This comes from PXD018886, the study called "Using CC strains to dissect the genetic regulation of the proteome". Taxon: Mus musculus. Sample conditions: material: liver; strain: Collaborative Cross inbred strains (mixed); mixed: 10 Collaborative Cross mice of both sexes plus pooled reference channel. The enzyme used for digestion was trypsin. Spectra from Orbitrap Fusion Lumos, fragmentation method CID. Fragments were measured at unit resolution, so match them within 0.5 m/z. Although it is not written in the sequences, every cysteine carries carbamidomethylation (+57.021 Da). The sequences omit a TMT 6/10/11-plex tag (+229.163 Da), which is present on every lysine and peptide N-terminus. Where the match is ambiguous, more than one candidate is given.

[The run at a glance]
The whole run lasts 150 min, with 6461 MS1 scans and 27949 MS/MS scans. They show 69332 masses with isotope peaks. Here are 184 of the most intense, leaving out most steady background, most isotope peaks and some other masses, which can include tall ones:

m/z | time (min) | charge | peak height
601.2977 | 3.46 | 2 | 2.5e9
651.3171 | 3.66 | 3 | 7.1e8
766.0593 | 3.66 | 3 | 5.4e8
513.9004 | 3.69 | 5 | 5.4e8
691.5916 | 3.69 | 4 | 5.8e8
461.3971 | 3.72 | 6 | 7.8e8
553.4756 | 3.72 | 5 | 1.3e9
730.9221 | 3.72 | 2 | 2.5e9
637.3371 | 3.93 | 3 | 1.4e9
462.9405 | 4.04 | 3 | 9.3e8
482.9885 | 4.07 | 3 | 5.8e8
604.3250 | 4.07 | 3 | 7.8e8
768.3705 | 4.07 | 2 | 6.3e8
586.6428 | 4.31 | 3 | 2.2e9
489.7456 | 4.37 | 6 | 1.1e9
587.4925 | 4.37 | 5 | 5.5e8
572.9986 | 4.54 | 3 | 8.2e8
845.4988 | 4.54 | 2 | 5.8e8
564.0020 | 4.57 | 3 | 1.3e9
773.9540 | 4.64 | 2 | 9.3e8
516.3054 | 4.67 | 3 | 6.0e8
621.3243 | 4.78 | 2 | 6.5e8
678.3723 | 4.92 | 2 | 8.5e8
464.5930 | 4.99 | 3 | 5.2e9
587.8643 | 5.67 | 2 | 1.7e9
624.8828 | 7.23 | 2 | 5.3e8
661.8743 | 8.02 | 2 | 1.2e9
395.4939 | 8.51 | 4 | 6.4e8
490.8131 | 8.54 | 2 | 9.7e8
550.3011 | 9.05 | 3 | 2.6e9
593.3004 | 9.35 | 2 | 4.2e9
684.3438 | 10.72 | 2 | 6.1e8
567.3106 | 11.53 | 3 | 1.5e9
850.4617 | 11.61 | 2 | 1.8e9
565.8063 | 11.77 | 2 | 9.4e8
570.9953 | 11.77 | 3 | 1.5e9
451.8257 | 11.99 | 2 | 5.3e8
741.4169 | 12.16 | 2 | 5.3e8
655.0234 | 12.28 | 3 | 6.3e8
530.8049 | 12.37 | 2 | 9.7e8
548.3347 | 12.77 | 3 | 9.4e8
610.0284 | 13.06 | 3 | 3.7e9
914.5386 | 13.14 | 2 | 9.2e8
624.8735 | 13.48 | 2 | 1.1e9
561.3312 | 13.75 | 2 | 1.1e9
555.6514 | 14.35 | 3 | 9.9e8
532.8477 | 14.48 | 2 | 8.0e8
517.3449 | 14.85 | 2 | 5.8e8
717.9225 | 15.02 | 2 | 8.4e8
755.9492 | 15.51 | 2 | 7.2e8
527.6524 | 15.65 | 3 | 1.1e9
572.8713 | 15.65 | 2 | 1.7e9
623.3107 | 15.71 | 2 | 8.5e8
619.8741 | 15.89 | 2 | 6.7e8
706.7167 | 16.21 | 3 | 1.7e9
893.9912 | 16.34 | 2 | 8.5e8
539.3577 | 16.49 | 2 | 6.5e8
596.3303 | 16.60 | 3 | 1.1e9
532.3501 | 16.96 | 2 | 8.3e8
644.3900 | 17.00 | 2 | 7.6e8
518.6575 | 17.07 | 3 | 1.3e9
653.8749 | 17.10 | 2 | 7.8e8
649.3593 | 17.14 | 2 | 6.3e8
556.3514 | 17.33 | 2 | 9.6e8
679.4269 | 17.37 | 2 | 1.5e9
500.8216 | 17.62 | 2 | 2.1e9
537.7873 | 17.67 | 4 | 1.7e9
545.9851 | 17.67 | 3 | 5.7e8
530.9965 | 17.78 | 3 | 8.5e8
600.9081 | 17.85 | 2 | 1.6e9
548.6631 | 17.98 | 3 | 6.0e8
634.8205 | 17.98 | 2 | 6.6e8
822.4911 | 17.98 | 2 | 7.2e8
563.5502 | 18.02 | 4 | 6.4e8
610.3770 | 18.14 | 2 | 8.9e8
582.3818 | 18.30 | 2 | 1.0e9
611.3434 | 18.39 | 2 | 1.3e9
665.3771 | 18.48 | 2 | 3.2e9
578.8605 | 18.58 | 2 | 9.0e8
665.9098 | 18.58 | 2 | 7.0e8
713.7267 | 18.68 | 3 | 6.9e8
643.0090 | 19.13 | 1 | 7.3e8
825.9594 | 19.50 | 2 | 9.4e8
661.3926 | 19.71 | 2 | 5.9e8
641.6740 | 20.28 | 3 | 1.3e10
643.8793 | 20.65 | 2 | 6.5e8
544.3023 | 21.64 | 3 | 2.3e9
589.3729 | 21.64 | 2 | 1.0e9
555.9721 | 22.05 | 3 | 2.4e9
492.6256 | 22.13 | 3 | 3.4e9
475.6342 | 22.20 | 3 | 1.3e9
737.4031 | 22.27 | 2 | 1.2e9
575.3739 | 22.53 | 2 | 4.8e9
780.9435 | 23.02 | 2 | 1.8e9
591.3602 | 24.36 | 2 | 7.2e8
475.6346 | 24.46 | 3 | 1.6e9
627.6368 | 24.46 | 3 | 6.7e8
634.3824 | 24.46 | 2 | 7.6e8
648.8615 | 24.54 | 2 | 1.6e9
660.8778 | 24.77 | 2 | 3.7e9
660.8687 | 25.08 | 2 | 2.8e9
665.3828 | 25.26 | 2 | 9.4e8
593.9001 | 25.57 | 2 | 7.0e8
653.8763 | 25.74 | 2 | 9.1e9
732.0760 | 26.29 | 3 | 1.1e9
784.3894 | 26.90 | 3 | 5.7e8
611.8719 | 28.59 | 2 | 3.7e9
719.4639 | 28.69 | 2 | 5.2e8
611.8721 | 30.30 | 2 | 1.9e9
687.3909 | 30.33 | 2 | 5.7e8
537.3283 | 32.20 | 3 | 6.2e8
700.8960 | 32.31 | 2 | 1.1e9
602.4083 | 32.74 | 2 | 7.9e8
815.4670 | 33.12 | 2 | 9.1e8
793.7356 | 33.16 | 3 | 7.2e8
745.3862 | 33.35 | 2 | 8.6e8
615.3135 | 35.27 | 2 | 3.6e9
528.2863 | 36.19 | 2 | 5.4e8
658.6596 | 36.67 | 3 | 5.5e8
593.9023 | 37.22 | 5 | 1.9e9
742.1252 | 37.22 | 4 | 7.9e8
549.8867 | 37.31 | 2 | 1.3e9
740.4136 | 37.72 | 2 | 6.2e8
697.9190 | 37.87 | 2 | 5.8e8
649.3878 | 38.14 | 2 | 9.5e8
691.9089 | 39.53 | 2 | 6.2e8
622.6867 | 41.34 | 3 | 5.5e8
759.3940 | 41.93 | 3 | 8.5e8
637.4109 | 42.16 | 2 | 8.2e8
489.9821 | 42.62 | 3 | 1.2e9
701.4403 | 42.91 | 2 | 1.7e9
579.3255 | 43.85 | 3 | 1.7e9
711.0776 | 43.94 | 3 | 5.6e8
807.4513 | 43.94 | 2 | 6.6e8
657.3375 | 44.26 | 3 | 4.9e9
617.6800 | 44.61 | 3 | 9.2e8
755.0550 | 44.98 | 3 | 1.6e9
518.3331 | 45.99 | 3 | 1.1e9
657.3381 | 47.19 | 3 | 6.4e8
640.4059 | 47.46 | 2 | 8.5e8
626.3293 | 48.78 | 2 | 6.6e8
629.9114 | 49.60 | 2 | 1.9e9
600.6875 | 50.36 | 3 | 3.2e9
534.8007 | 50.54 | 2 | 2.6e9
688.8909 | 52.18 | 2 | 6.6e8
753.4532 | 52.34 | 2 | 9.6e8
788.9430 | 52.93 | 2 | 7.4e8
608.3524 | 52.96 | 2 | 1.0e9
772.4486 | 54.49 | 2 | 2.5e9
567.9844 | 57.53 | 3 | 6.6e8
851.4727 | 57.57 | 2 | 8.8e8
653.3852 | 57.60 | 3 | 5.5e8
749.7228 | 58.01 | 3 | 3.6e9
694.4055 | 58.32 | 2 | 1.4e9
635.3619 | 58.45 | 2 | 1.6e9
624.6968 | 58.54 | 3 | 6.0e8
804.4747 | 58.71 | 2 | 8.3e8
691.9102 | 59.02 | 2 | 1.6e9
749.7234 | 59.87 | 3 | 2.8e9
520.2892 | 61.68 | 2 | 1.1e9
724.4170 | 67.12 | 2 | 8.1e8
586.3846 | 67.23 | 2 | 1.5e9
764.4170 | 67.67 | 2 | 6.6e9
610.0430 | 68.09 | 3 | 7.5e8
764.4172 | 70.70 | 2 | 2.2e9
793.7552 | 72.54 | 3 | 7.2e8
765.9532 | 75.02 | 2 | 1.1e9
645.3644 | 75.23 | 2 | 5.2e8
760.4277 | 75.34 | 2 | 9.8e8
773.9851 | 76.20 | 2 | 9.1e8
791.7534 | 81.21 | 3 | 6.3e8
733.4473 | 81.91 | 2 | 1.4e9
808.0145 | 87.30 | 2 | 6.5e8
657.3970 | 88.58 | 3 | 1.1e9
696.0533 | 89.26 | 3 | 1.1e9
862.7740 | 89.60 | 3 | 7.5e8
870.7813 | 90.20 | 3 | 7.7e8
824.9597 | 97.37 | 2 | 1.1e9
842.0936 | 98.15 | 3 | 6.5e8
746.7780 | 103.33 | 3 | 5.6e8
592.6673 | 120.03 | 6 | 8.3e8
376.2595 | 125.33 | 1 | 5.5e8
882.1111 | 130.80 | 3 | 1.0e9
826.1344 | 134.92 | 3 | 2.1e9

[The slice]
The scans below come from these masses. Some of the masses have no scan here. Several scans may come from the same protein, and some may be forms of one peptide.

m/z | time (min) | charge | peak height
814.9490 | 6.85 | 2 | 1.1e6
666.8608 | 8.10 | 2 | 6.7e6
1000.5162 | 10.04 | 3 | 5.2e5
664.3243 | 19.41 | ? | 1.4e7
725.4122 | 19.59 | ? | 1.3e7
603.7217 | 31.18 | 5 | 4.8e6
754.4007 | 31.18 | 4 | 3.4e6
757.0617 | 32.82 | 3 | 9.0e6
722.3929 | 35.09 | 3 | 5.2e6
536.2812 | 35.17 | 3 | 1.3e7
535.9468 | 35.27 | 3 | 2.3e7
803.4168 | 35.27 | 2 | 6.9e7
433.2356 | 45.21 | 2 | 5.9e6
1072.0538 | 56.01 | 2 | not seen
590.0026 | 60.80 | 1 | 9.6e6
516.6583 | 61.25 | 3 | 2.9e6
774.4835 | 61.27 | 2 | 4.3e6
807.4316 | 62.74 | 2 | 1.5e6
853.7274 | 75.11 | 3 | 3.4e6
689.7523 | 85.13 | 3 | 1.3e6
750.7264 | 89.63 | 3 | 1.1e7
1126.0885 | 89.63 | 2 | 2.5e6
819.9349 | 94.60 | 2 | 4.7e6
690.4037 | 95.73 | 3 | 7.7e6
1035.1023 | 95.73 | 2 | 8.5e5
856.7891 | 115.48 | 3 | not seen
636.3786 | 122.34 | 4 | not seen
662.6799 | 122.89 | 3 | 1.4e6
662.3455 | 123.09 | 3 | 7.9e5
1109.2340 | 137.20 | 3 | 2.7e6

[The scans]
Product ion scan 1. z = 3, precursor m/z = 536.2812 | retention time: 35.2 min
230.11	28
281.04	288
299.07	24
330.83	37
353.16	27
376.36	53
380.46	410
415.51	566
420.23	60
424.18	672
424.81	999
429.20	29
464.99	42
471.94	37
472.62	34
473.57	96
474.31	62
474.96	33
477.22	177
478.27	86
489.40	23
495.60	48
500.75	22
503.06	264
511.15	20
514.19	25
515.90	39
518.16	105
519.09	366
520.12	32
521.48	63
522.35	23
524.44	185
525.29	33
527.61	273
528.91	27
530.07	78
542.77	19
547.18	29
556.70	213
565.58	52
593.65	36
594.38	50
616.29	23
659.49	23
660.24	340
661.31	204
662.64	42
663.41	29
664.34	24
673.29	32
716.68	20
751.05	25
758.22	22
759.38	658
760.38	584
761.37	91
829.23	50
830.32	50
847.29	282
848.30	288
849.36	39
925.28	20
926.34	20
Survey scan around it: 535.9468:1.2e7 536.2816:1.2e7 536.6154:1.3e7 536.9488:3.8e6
Identified fragments:
y_4 420.23
y_5 477.22
y_8 847.29
y_8++ 424.18
y_9++ 473.57
b_3 547.18
b_4 660.24
b_5 759.38
b_8-H2O++ or b_8-NH3++ 556.70
What it could be:
  EMGIVPSWGGTSR via the M+1 peak | almost certain

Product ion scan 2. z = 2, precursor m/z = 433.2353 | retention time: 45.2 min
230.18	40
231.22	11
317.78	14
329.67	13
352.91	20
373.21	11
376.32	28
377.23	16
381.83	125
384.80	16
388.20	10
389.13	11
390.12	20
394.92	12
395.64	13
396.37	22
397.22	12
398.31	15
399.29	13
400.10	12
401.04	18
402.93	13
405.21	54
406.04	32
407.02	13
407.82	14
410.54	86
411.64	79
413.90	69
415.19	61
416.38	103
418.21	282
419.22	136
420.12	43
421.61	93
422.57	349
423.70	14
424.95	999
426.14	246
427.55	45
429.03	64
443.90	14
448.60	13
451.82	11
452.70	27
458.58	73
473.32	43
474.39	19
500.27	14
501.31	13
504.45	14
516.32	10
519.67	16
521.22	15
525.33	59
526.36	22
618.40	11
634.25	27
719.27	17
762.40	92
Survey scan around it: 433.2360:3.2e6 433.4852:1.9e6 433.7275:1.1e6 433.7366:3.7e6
Identified fragments: none
What it could be: no peptide assigned

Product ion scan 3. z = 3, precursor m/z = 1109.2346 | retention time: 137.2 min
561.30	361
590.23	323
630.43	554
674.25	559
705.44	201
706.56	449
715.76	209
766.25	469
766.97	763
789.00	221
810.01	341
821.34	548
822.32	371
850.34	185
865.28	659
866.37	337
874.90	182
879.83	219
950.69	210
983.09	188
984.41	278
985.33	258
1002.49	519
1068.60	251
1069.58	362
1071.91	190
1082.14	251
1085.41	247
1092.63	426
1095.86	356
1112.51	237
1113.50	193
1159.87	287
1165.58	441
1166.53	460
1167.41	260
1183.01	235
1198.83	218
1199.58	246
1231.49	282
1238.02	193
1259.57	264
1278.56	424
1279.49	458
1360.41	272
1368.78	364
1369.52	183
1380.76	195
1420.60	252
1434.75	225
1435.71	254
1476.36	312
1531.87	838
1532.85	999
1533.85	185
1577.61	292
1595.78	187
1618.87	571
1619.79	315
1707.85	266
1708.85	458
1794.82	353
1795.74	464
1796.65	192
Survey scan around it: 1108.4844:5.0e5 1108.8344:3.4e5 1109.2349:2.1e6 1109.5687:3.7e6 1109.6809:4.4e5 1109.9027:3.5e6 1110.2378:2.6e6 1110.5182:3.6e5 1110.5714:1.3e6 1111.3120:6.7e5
Identified fragments:
y_3 590.23
y_4 705.44
y_5 865.28
y_6 1002.49
y_7 1165.58
y_8 1278.56
y_10 1434.75
y_11 1531.87
y_12 1618.87
y_12++ 810.01
b_3 561.30
b_4 674.25
b_5 821.34
b_6 984.41
b_7 1112.51
b_8 1259.57
b_12 1707.85
b_13 1794.82
b_21++ 1368.78
b_11-NH3 1577.61
b_17-H2O++ 1071.91
b_19++ or a_8 1231.49
b_5 iso1 822.32
y_5 iso1 866.37
b_7 iso1 1113.50
y_11 iso1 1532.85
y_12 iso1 1619.79
b_13 iso1 1795.74
What it could be:
  DSEIFYQFTSFLSPGVIYHCDLTK | almost certain

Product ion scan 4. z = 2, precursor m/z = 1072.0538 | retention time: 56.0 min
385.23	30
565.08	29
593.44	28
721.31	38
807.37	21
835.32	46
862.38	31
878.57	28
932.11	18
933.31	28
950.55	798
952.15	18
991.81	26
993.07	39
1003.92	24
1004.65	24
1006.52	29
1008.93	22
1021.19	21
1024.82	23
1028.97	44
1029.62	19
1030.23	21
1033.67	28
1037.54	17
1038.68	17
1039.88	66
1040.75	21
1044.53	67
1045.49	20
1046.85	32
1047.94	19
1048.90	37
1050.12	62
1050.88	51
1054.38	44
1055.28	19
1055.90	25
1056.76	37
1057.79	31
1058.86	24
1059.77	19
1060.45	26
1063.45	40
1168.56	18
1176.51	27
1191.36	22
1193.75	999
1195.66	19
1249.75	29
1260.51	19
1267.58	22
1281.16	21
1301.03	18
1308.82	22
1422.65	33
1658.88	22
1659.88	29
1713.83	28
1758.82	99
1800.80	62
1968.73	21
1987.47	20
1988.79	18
Identified fragments:
y_3 385.23
y_8 862.38
y_11 1193.75
y_13 1422.65
y_15 1713.83
y_16 1800.80
b_3 593.44
b_4 721.31
b_5 835.32
b_6 950.55
b_13 1659.88
b_14 1758.82
y_11-NH3 1176.51
b_6-NH3 933.31
a_5 807.37
What it could be:
  LSYQNDPSFGSYAVPIR | almost certain

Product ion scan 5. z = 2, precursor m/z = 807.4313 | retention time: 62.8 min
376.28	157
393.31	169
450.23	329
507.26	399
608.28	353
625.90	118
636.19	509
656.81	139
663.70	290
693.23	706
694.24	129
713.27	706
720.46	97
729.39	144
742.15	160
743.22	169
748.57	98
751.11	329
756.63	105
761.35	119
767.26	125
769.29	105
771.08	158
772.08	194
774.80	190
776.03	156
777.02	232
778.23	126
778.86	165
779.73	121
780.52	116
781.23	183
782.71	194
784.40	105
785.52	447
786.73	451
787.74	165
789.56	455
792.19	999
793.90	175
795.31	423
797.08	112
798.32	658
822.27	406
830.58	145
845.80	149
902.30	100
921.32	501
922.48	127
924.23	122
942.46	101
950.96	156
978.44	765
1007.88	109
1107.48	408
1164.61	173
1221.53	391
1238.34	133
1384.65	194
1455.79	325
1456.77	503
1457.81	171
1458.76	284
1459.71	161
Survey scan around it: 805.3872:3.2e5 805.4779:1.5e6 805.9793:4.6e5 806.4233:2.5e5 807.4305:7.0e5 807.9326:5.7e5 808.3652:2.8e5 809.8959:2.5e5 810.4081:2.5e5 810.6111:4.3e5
Identified fragments:
y_1 376.28
y_2 507.26
y_4 693.23
y_5 792.19
y_6 978.44
y_7 1164.61
y_8 1221.53
b_1 393.31
b_2 450.23
b_4 822.27
b_5 921.32
b_7 1107.48
b_8 1238.34
a_3 608.28
y_3 or b_3 636.19
precursor-H2O++ 798.32
y_4 iso1 694.24
b_5 iso1 922.48
What it could be:
  YGWWVGEMK | almost certain

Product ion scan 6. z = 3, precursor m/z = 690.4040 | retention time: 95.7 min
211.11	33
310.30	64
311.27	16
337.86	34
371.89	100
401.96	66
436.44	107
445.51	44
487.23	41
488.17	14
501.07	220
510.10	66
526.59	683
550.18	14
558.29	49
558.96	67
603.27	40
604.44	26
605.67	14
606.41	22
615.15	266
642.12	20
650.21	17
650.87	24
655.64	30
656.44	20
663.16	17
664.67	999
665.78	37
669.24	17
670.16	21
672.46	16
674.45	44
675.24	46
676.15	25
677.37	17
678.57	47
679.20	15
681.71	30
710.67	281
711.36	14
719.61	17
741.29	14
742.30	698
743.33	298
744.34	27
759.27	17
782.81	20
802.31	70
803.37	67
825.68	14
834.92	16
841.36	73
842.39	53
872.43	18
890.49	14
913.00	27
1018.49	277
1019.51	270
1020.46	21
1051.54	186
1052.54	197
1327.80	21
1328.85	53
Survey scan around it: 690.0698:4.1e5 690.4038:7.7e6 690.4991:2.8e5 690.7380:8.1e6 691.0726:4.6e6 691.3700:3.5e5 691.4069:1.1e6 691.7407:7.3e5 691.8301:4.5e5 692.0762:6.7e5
Identified fragments:
y_5 487.23
y_6 558.29
y_8 742.30
y_8++ 371.89
y_9 841.36
y_11 1051.54
y_11++ 526.59
b_3 603.27
b_4 674.45
b_5 802.31
b_7 1018.49
b_9++ 615.15
b_10 1327.80
b_10++ 664.67
y_5 iso1 488.17
y_8 iso1 743.33
What it could be:
  ILFAQSEPLVPSAGALAR | highly likely

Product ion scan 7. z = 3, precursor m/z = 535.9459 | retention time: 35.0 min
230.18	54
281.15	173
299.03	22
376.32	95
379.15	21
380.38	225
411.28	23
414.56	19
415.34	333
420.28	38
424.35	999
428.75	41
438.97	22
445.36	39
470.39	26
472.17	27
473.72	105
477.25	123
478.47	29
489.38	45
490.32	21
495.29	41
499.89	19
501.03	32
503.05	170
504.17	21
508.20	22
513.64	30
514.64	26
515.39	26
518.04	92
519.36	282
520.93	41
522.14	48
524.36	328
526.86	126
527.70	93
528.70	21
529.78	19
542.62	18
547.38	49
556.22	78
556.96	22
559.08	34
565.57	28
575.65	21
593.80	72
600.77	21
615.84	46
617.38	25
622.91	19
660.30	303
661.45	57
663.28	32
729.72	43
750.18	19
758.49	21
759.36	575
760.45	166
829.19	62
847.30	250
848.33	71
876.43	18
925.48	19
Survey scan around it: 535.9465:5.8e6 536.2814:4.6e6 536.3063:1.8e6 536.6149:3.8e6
Identified fragments:
y_5 477.25
y_6 663.28
y_8 847.30
y_8++ 424.35
y_9++ 473.72
b_4 660.30
b_5 759.36
b_5++ 380.38
b_6++ 428.75
b_9++ 593.80
y_8-H2O++ 415.34
a_3 519.36
b_4 iso1 661.45
b_5 iso1 760.45
y_8 iso1 848.33
What it could be:
  EMGIVPSWGGTSR | almost certain

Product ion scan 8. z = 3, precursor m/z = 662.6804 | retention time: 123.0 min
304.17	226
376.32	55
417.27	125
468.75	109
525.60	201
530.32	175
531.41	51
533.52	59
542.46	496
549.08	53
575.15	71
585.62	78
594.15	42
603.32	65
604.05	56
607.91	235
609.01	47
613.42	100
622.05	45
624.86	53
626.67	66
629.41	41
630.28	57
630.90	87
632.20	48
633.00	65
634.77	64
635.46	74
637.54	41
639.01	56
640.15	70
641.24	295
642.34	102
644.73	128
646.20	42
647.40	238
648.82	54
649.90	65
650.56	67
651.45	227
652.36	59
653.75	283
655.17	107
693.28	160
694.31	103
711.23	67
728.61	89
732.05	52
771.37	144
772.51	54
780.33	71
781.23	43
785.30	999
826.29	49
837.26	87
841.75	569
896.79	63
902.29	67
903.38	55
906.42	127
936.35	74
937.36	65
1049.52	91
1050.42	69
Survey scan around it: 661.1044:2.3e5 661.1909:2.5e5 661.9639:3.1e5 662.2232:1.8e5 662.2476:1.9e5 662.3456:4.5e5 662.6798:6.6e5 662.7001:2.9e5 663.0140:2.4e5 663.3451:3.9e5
Identified fragments:
y_2 304.17
y_3 417.27
y_4 530.32
y_6 771.37
y_8 1049.52
y_8++ 525.60
y_10++ 603.32
b_4 693.28
b_5 780.33
b_6 837.26
b_7 936.35
b_7++ 468.75
b_8++ 542.46
b_9++ 607.91
b_11++ 728.61
b_12++ 785.30
b_13++ 841.75
b_14++ 906.42
y_4 iso1 531.41
y_6 iso1 772.51
b_5 iso1 781.23
y_8 iso1 1050.42
What it could be:
  MNAFSGVM[+15.9949]MLQLLER via the M+1 peak | highly likely

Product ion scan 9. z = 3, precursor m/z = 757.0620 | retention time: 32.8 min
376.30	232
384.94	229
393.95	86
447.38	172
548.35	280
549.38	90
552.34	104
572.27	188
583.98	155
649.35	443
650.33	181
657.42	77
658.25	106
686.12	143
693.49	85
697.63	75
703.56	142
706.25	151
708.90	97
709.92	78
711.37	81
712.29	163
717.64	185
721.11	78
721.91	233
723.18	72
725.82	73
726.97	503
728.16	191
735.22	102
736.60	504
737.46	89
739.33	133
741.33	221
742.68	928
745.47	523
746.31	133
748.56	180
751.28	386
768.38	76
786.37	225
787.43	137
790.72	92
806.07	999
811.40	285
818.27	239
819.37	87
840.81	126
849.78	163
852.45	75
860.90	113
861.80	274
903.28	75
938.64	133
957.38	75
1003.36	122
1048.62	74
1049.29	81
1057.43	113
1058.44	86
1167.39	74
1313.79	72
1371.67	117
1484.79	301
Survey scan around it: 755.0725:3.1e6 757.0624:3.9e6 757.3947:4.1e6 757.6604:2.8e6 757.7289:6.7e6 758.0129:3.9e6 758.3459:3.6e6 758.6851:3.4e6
Identified fragments:
y_1 376.30
y_2 447.38
y_3 548.35
y_4 649.35
y_5 786.37
y_5++ 393.95
y_8++ 552.34
y_13++ 849.78
b_3 572.27
b_5 818.27
b_7 1003.36
b_8++ 583.98
b_9++ 657.42
b_10++ 686.12
b_11++ 742.68
b_13++ 861.80
y_5-H2O 768.38
b_13-H2O++ 852.45
precursor-H2O+++ 751.28
y_3 iso1 549.38
y_4 iso1 650.33
y_5 iso1 787.43
b_5 iso1 819.37
What it could be:
  VQDMDGQYFGLHTTAK | almost certain

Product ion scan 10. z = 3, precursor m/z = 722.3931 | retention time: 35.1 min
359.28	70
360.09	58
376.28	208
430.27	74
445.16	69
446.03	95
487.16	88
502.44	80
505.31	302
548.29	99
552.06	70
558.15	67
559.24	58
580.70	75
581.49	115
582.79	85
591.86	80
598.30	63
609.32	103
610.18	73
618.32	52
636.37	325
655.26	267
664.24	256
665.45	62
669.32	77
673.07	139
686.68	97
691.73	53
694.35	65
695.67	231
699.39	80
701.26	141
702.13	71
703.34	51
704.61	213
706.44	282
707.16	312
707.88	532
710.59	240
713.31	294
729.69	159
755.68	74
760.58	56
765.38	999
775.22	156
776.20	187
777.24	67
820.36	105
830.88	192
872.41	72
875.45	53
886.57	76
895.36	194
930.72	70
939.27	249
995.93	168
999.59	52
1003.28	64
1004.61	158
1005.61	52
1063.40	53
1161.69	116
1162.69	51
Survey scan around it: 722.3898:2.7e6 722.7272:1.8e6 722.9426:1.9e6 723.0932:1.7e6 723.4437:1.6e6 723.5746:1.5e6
Identified fragments:
y_1 376.28
y_2 505.31
y_3 636.37
y_5 820.36
b_2 430.27
b_9++ 548.29
b_13++ 765.38
b_15++ 895.36
y_1-NH3 359.28
y_3-H2O 618.32
b_10-H2O++ 582.79
b_3 or y_2-H2O 487.16
y_9++ or b_11-H2O++ 664.24
y_4 or y_10++ 707.16
b_14++ or y_13-H2O++ 830.88
What it could be:
  SIGPAPSQQSYLAMEK | almost certain

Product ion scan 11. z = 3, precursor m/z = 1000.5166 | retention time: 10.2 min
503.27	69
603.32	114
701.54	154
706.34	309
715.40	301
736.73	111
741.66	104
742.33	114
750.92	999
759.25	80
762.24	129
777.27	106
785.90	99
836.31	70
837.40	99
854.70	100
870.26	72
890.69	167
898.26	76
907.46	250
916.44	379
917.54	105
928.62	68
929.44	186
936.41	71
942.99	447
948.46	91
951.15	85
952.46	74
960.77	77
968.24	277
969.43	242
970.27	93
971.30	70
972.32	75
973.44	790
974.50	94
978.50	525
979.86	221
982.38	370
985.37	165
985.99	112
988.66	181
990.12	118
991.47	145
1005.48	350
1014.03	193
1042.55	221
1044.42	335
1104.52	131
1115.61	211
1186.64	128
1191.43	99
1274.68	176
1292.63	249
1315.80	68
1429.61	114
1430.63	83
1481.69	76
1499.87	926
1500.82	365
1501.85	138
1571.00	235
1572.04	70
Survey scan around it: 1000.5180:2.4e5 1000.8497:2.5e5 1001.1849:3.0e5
Identified fragments:
y_5 762.24
y_7 916.44
y_8 973.44
y_9 1044.42
y_10 1115.61
y_11 1186.64
y_12 1315.80
y_14 1499.87
y_15 1571.00
y_15++ 785.90
y_16++ 854.70
y_18++ 948.46
b_4 603.32
b_6 777.27
b_8 1005.48
b_8++ 503.27
b_9 1104.52
b_10 1191.43
b_11 1292.63
b_12 1429.61
b_12++ 715.40
b_16++ 907.46
b_17++ 942.99
b_18++ 978.50
b_19++ 1014.03
b_20++ 1042.55
y_14-H2O 1481.69
b_11-H2O 1274.68
y_7 iso1 917.54
y_8 iso1 974.50
b_12 iso1 1430.63
y_15 iso1 1572.04
What it could be:
  SQSASSIDVSTHAPSEAAAGPGSELGK | almost certain

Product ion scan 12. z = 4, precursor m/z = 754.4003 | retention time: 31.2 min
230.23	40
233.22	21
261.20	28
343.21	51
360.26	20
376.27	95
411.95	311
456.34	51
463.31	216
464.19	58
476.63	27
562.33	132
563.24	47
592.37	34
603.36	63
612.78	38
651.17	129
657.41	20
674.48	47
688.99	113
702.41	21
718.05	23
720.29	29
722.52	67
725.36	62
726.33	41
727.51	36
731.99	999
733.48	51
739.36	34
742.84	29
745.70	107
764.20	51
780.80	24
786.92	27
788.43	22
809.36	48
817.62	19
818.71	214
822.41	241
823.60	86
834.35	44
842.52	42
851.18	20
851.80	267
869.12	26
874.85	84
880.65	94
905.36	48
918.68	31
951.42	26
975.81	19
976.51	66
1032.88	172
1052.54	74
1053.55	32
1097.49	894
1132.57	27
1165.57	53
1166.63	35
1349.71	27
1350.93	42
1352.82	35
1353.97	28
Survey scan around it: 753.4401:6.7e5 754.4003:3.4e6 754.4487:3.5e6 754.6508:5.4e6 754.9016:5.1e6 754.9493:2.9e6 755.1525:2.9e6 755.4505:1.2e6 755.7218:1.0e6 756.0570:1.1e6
Identified fragments:
y_1 376.27
y_2 463.31
y_3 562.33
y_4 725.36
y_5 822.41
y_5++ 411.95
y_6 951.42
b_1 343.21
b_12++ 869.12
b_13++ 918.68
b_14+++ 651.17
b_15++ 1032.88
b_16++ 1097.49
b_16+++ 731.99
b_18+++ 818.71
b_19+++ 851.80
b_20+++ 880.65
y_2 iso1 464.19
y_3 iso1 563.24
y_5 iso1 823.60
What it could be:
  LYHAHTYQHLQDVDIEPYVSK | almost certain

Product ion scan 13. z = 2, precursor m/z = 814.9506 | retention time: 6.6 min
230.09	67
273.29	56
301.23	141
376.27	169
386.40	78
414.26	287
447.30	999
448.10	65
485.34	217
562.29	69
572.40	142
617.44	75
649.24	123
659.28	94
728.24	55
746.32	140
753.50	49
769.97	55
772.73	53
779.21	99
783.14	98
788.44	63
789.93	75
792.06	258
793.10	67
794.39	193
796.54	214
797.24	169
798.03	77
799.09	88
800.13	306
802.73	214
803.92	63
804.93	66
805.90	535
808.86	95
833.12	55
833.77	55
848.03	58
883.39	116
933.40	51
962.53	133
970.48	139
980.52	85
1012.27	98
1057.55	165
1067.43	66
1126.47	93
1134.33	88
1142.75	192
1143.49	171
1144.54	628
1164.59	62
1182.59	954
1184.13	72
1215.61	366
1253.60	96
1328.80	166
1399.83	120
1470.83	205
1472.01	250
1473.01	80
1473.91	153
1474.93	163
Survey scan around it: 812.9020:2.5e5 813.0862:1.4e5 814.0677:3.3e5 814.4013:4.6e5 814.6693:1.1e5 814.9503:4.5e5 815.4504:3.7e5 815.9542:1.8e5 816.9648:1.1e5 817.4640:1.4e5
Identified fragments:
y_1 376.27
y_2 447.30
y_3 562.29
y_4 649.24
y_5 796.54
y_6 883.39
y_7 970.48
y_8 1057.55
y_9 1144.54
y_10 1215.61
y_11 1328.80
b_1 301.23
b_2 414.26
b_3 485.34
b_4 572.40
b_5 659.28
b_6 746.32
b_8 980.52
b_9 1067.43
b_10 1182.59
b_11 1253.60
y_9-H2O 1126.47
b_8-H2O 962.53
b_10-H2O 1164.59
a_1 273.29
a_2 386.40
precursor-H2O++ 805.90
What it could be:
  ALASSSSFSDAK | almost certain

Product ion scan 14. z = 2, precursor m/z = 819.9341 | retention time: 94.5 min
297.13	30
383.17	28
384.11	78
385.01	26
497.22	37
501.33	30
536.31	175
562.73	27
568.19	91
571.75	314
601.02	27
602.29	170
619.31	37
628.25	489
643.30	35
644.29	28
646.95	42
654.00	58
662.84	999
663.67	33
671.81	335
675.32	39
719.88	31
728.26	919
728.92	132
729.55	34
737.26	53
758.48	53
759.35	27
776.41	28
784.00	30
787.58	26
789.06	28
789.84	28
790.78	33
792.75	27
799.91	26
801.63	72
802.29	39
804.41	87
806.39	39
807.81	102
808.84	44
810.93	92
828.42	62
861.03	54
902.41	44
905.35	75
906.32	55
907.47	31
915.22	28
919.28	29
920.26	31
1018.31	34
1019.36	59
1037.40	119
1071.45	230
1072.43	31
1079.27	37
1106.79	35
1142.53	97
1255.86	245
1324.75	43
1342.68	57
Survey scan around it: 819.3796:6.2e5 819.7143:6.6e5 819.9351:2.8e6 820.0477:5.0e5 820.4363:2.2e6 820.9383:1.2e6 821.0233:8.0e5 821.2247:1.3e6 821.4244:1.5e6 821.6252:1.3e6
Identified fragments:
y_2 297.13
y_3 384.11
y_4 497.22
y_5 568.19
y_10 1037.40
b_3 501.33
b_4 602.29
b_6 828.42
b_9 1071.45
b_10 1142.53
b_12 1342.68
y_10-H2O 1019.36
b_12-H2O 1324.75
precursor-H2O++ 810.93
y_3 iso1 385.01
b_9 iso1 1072.43
What it could be:
  ALSTPESGVALSMF | almost certain

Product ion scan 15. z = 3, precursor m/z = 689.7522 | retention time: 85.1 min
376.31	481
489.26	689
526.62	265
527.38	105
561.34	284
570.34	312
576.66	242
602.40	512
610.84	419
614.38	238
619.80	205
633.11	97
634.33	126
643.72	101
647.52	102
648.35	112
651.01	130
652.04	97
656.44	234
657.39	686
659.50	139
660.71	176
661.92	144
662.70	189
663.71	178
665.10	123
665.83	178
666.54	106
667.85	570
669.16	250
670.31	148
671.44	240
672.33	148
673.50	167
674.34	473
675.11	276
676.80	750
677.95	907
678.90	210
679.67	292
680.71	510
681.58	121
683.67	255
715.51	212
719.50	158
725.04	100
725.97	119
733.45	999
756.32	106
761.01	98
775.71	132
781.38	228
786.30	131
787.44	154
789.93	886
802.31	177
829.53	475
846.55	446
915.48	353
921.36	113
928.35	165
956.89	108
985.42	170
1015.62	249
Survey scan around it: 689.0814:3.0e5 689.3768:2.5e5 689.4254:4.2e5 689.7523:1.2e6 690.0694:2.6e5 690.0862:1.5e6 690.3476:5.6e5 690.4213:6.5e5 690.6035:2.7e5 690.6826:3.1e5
Identified fragments:
y_1 376.31
y_2 489.26
y_3 602.40
y_4 715.51
y_5 829.53
y_7 1015.62
y_10++ 669.16
y_11++ 725.97
b_5 802.31
b_6 915.48
b_8++ 570.34
b_9++ 619.80
b_10++ 676.80
b_11++ 733.45
b_12++ 789.93
b_13++ 846.55
b_9-H2O++ 610.84
b_10-H2O++ 667.85
What it could be:
  QEMIAIHSVNLLLK | almost certain

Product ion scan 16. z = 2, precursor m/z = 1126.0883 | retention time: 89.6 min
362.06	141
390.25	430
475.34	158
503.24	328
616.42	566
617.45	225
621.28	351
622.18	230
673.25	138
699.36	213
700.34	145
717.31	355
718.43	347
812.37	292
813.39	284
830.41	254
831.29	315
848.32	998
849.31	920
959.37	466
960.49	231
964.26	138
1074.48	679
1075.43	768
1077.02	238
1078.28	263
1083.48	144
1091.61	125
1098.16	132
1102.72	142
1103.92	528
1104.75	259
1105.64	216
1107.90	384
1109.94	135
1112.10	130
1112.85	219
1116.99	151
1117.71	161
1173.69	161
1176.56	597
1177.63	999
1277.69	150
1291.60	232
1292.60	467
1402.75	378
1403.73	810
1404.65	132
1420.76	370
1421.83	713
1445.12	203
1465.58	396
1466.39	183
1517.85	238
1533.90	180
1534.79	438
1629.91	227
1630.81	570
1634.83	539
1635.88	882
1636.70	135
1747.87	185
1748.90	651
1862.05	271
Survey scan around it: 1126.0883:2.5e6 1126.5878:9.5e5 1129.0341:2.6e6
Identified fragments:
y_5 621.28
y_7 848.32
y_10 1176.56
y_11 1291.60
y_12 1420.76
y_13 1533.90
y_14 1634.83
y_15 1747.87
b_1 390.25
b_2 503.24
b_3 616.42
b_4 717.31
b_5 830.41
b_6 959.37
b_7 1074.48
b_8 1173.69
b_10 1402.75
b_12 1629.91
b_4-H2O 699.36
b_5-H2O 812.37
a_1 362.06
a_2 475.34
b_3 iso1 617.45
b_6 iso1 960.49
What it could be:
  CIITIEDVNDNLPTFTR via the M+1 peak | more likely than not
  CIITIEDVNDN[+0.9840]LPTFTR | less likely
Either deamidation, or the instrument picked a heavier isotope.

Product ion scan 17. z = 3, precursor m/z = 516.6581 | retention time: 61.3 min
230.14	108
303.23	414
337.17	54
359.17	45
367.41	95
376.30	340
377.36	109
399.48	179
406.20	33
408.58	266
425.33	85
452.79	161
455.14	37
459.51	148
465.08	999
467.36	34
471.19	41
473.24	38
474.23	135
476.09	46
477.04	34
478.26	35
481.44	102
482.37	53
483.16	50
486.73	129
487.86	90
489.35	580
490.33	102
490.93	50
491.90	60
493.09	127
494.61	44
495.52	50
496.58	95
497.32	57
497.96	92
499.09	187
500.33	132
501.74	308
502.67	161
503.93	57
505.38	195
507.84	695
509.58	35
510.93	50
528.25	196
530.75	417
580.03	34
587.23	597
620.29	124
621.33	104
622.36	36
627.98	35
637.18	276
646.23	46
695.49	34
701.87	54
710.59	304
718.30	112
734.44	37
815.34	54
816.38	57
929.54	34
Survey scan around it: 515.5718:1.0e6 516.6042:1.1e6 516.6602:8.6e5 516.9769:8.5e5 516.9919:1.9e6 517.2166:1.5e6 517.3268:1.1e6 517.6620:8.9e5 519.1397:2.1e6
Identified fragments:
y_1 376.30
y_2 489.35
y_3 620.29
y_4++ 367.41
b_6 815.34
b_7++ 465.08
b_8++ 530.75
b_9++ 587.23
b_6-H2O++ 399.48
y_1 iso1 377.36
y_2 iso1 490.33
What it could be:
  SLQASVLMIK | highly likely

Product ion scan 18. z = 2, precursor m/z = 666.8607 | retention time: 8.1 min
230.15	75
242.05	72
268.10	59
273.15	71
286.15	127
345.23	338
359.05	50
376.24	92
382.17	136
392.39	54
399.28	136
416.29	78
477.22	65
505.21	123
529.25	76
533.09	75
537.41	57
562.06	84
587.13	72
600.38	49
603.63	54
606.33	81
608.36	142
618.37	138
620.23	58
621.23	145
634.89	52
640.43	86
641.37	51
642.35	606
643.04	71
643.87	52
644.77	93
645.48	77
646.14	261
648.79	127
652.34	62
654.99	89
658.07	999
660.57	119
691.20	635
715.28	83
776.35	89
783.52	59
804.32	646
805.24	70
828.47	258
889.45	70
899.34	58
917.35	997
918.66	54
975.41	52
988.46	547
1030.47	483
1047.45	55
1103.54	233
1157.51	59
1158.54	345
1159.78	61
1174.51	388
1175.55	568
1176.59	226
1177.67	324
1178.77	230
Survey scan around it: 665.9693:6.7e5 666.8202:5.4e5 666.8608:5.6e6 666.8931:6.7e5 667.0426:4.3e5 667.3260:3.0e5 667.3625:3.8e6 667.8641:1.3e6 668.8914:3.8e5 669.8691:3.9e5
Identified fragments:
y_3 416.29
y_4 529.25
y_5 642.35
y_7 828.47
y_8 988.46
b_1 345.23
b_2 505.21
b_3 562.06
b_4 691.20
b_5 804.32
b_6 917.35
b_7 1030.47
b_8 1158.54
y_2-NH3 286.15
b_6-H2O 899.34
a_2 477.22
a_5 776.35
a_6 889.45
precursor-H2O++ 658.07
b_5 iso1 805.24
What it could be:
  DCGELILQR | almost certain

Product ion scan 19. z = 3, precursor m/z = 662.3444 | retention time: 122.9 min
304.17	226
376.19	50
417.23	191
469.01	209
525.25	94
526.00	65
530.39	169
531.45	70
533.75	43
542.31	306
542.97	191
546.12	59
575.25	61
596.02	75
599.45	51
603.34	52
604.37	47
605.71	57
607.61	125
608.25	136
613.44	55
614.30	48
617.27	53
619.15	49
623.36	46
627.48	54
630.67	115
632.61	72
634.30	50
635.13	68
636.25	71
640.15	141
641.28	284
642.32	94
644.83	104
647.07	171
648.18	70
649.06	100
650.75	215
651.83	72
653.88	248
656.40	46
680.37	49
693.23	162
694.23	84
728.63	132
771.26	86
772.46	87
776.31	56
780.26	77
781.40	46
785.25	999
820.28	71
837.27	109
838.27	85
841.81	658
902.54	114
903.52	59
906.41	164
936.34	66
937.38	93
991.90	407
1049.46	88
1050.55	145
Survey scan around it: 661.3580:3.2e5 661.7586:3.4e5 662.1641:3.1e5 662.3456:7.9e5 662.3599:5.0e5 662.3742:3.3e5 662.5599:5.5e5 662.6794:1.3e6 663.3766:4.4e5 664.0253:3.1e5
Identified fragments:
y_2 304.17
y_3 417.23
y_4 530.39
y_7 902.54
y_8 1049.46
y_8++ 525.25
y_10++ 603.34
y_11++ 647.07
b_4 693.23
b_5 780.26
b_6 837.27
b_7 936.34
b_7++ 469.01
b_8++ 542.31
b_9++ 608.25
b_11++ 728.63
b_12++ 785.25
b_13++ 841.81
b_14++ 906.41
y_4 iso1 531.45
b_4 iso1 694.23
b_5 iso1 781.40
y_7 iso1 903.52
What it could be:
  MNAFSGVM[+15.9949]MLQLLER | almost certain

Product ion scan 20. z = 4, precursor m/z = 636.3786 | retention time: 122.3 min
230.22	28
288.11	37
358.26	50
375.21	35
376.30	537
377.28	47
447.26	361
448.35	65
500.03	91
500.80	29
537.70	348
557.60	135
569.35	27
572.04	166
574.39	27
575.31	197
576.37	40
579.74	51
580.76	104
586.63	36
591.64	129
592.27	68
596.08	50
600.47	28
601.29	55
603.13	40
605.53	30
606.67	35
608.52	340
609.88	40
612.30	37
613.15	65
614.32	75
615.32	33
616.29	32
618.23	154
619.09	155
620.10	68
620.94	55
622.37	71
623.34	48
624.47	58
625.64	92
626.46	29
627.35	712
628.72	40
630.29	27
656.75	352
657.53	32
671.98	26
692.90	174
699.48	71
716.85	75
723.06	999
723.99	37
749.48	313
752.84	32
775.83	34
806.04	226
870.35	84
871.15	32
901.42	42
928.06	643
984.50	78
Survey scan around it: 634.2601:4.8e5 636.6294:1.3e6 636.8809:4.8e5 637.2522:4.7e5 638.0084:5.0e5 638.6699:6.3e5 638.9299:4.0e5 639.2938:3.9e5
Identified fragments:
y_1 376.30
y_2 447.26
y_3 575.31
b_6++ 572.04
b_8++ 692.90
b_9++ 749.48
b_10++ 806.04
b_12++ 928.06
b_2-NH3 699.48
y_13++ or b_11++ 870.35
y_1 iso1 377.28
y_2 iso1 448.35
y_3 iso1 576.37
What it could be:
  KESPELLELIEDLQAK | almost certain

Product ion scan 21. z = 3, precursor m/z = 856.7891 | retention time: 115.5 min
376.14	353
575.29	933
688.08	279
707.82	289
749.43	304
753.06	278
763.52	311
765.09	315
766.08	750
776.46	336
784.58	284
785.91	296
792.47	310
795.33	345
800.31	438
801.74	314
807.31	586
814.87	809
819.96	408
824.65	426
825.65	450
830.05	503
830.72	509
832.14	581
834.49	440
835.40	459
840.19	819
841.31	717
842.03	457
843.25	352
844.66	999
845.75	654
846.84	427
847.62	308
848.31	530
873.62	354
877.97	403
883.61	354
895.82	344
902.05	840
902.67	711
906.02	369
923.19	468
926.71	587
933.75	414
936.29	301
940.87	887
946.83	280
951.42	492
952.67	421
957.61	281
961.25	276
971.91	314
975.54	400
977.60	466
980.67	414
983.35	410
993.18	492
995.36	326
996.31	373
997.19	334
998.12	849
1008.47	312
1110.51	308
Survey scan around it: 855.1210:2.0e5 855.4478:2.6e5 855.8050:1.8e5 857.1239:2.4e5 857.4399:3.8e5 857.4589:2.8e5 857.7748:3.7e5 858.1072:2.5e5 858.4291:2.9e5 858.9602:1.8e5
Identified fragments:
y_5 575.29
y_6 688.08
y_9 995.36
y_14++ 785.91
y_17++ 957.61
b_5 784.58
y_10 or b_18++ 1110.51
What it could be:
  LIAQETIMESLDGLHLPESSR | highly likely

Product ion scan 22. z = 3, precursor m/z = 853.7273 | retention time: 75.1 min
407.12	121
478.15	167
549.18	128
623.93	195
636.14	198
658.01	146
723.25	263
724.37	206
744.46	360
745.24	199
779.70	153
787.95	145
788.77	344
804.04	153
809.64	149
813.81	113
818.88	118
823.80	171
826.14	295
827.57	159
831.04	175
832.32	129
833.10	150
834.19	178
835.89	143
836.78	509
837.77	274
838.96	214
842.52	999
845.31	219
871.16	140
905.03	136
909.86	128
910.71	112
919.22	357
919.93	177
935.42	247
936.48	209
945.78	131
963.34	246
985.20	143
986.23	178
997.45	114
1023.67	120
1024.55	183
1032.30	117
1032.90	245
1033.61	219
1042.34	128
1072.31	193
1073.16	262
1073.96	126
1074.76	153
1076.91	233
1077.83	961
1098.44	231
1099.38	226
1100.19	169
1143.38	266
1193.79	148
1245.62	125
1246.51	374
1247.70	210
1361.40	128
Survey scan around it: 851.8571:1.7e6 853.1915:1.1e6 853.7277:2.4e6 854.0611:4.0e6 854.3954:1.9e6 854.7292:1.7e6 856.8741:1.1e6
Identified fragments:
y_3 407.12
y_4 478.15
y_5 549.18
y_6 636.14
y_7 723.25
y_9 985.20
y_10 1072.31
y_12++ 658.01
b_6 935.42
b_7 1098.44
b_8 1245.62
b_10++ 744.46
b_11++ 787.95
b_12++ 845.31
b_13++ 919.22
b_17++ 1076.91
What it could be:
  ISFDNEYFNQSDFSSAAMTR | highly likely

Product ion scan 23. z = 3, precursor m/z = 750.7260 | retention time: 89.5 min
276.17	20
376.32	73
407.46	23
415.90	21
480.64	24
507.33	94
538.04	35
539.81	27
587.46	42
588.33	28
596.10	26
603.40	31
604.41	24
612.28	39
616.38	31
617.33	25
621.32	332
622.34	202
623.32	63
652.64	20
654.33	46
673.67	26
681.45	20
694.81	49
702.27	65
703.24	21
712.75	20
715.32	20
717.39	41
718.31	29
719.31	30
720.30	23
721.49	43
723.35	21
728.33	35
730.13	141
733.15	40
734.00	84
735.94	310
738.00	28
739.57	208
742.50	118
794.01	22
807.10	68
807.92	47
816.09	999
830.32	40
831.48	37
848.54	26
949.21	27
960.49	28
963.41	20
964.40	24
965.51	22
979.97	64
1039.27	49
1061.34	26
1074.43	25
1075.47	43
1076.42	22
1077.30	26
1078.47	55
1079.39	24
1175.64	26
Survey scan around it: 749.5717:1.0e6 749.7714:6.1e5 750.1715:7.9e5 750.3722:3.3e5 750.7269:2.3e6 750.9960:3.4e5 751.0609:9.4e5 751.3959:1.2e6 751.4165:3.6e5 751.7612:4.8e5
Identified fragments:
y_2 276.17
y_5 621.32
y_6 734.00
y_8 963.41
y_9 1077.30
b_3 616.38
b_7 1074.43
y_4-NH3 507.33
What it could be:
  CIITIEDVNDNLPTFTR | almost certain

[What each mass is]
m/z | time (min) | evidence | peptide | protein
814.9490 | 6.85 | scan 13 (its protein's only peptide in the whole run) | ALASSSSFSDAK | Nostrin (rests on one peptide)
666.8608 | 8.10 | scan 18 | DCGELILQR | Serhl
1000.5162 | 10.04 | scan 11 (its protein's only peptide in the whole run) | SQSASSIDVSTHAPSEAAAGPGSELGK | Inpp5f (rests on one peptide)
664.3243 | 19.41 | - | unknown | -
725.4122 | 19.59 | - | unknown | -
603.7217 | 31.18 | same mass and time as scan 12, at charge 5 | LYHAHTYQHLQDVDIEPYVSK | Spag9
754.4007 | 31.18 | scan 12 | LYHAHTYQHLQDVDIEPYVSK | Spag9
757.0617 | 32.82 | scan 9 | VQDMDGQYFGLHTTAK | Dsc2
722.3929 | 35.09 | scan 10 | SIGPAPSQQSYLAMEK | Mccc1
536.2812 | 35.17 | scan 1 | EMGIVPSWGGTSR via the M+1 peak | Echdc1
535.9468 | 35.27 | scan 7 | EMGIVPSWGGTSR | Echdc1
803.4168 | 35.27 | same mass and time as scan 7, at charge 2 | EMGIVPSWGGTSR | Echdc1
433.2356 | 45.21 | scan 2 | unknown | -
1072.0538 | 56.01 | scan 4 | LSYQNDPSFGSYAVPIR | Dsc2
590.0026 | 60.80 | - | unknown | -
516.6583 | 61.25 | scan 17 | SLQASVLMIK | Serhl
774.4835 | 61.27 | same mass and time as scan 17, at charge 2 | SLQASVLMIK | Serhl
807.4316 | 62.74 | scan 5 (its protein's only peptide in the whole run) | YGWWVGEMK | Skap2 (rests on one peptide)
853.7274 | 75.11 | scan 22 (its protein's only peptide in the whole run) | ISFDNEYFNQSDFSSAAMTR | Kif1b (rests on one peptide)
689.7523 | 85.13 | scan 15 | QEMIAIHSVNLLLK | Vps13c
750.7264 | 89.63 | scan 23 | CIITIEDVNDNLPTFTR | Dsc2
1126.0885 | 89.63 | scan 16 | CIITIEDVNDNLPTFTR via the M+1 peak (uncertain) | Dsc2
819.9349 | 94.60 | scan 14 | ALSTPESGVALSMF | Echdc1
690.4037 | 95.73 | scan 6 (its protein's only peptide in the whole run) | ILFAQSEPLVPSAGALAR | Fam83h (rests on one peptide)
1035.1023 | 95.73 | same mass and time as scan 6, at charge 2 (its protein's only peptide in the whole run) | ILFAQSEPLVPSAGALAR | Fam83h (rests on one peptide)
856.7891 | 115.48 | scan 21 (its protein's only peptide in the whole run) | LIAQETIMESLDGLHLPESSR | Casd1 (rests on one peptide)
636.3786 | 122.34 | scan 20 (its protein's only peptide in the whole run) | KESPELLELIEDLQAK | Utp3 (rests on one peptide)
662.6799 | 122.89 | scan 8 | MNAFSGVM[+15.9949]MLQLLER via the M+1 peak | Echdc1
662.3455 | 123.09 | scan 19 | MNAFSGVM[+15.9949]MLQLLER | Echdc1
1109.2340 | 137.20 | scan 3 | DSEIFYQFTSFLSPGVIYHCDLTK | Prep

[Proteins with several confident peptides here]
- Scans 1, 7, 8, 14 and 19: 3 peptides of Ethylmalonyl-CoA decarboxylase (Echdc1, Q9D9V3). These scans cover residues 90-104, 137-150 and 201-213 of its 322 residues.
- Scans 4, 9, 16 and 23: 3 peptides of Desmocollin-2 (Dsc2, P55292). These scans cover residues 325-357 and 635-651 of its 902 residues.
- Scans 17 and 18: 2 peptides of Serine hydrolase-like protein (Serhl, Q9EPB5). These scans cover residues 184-192 and 230-239 of its 311 residues.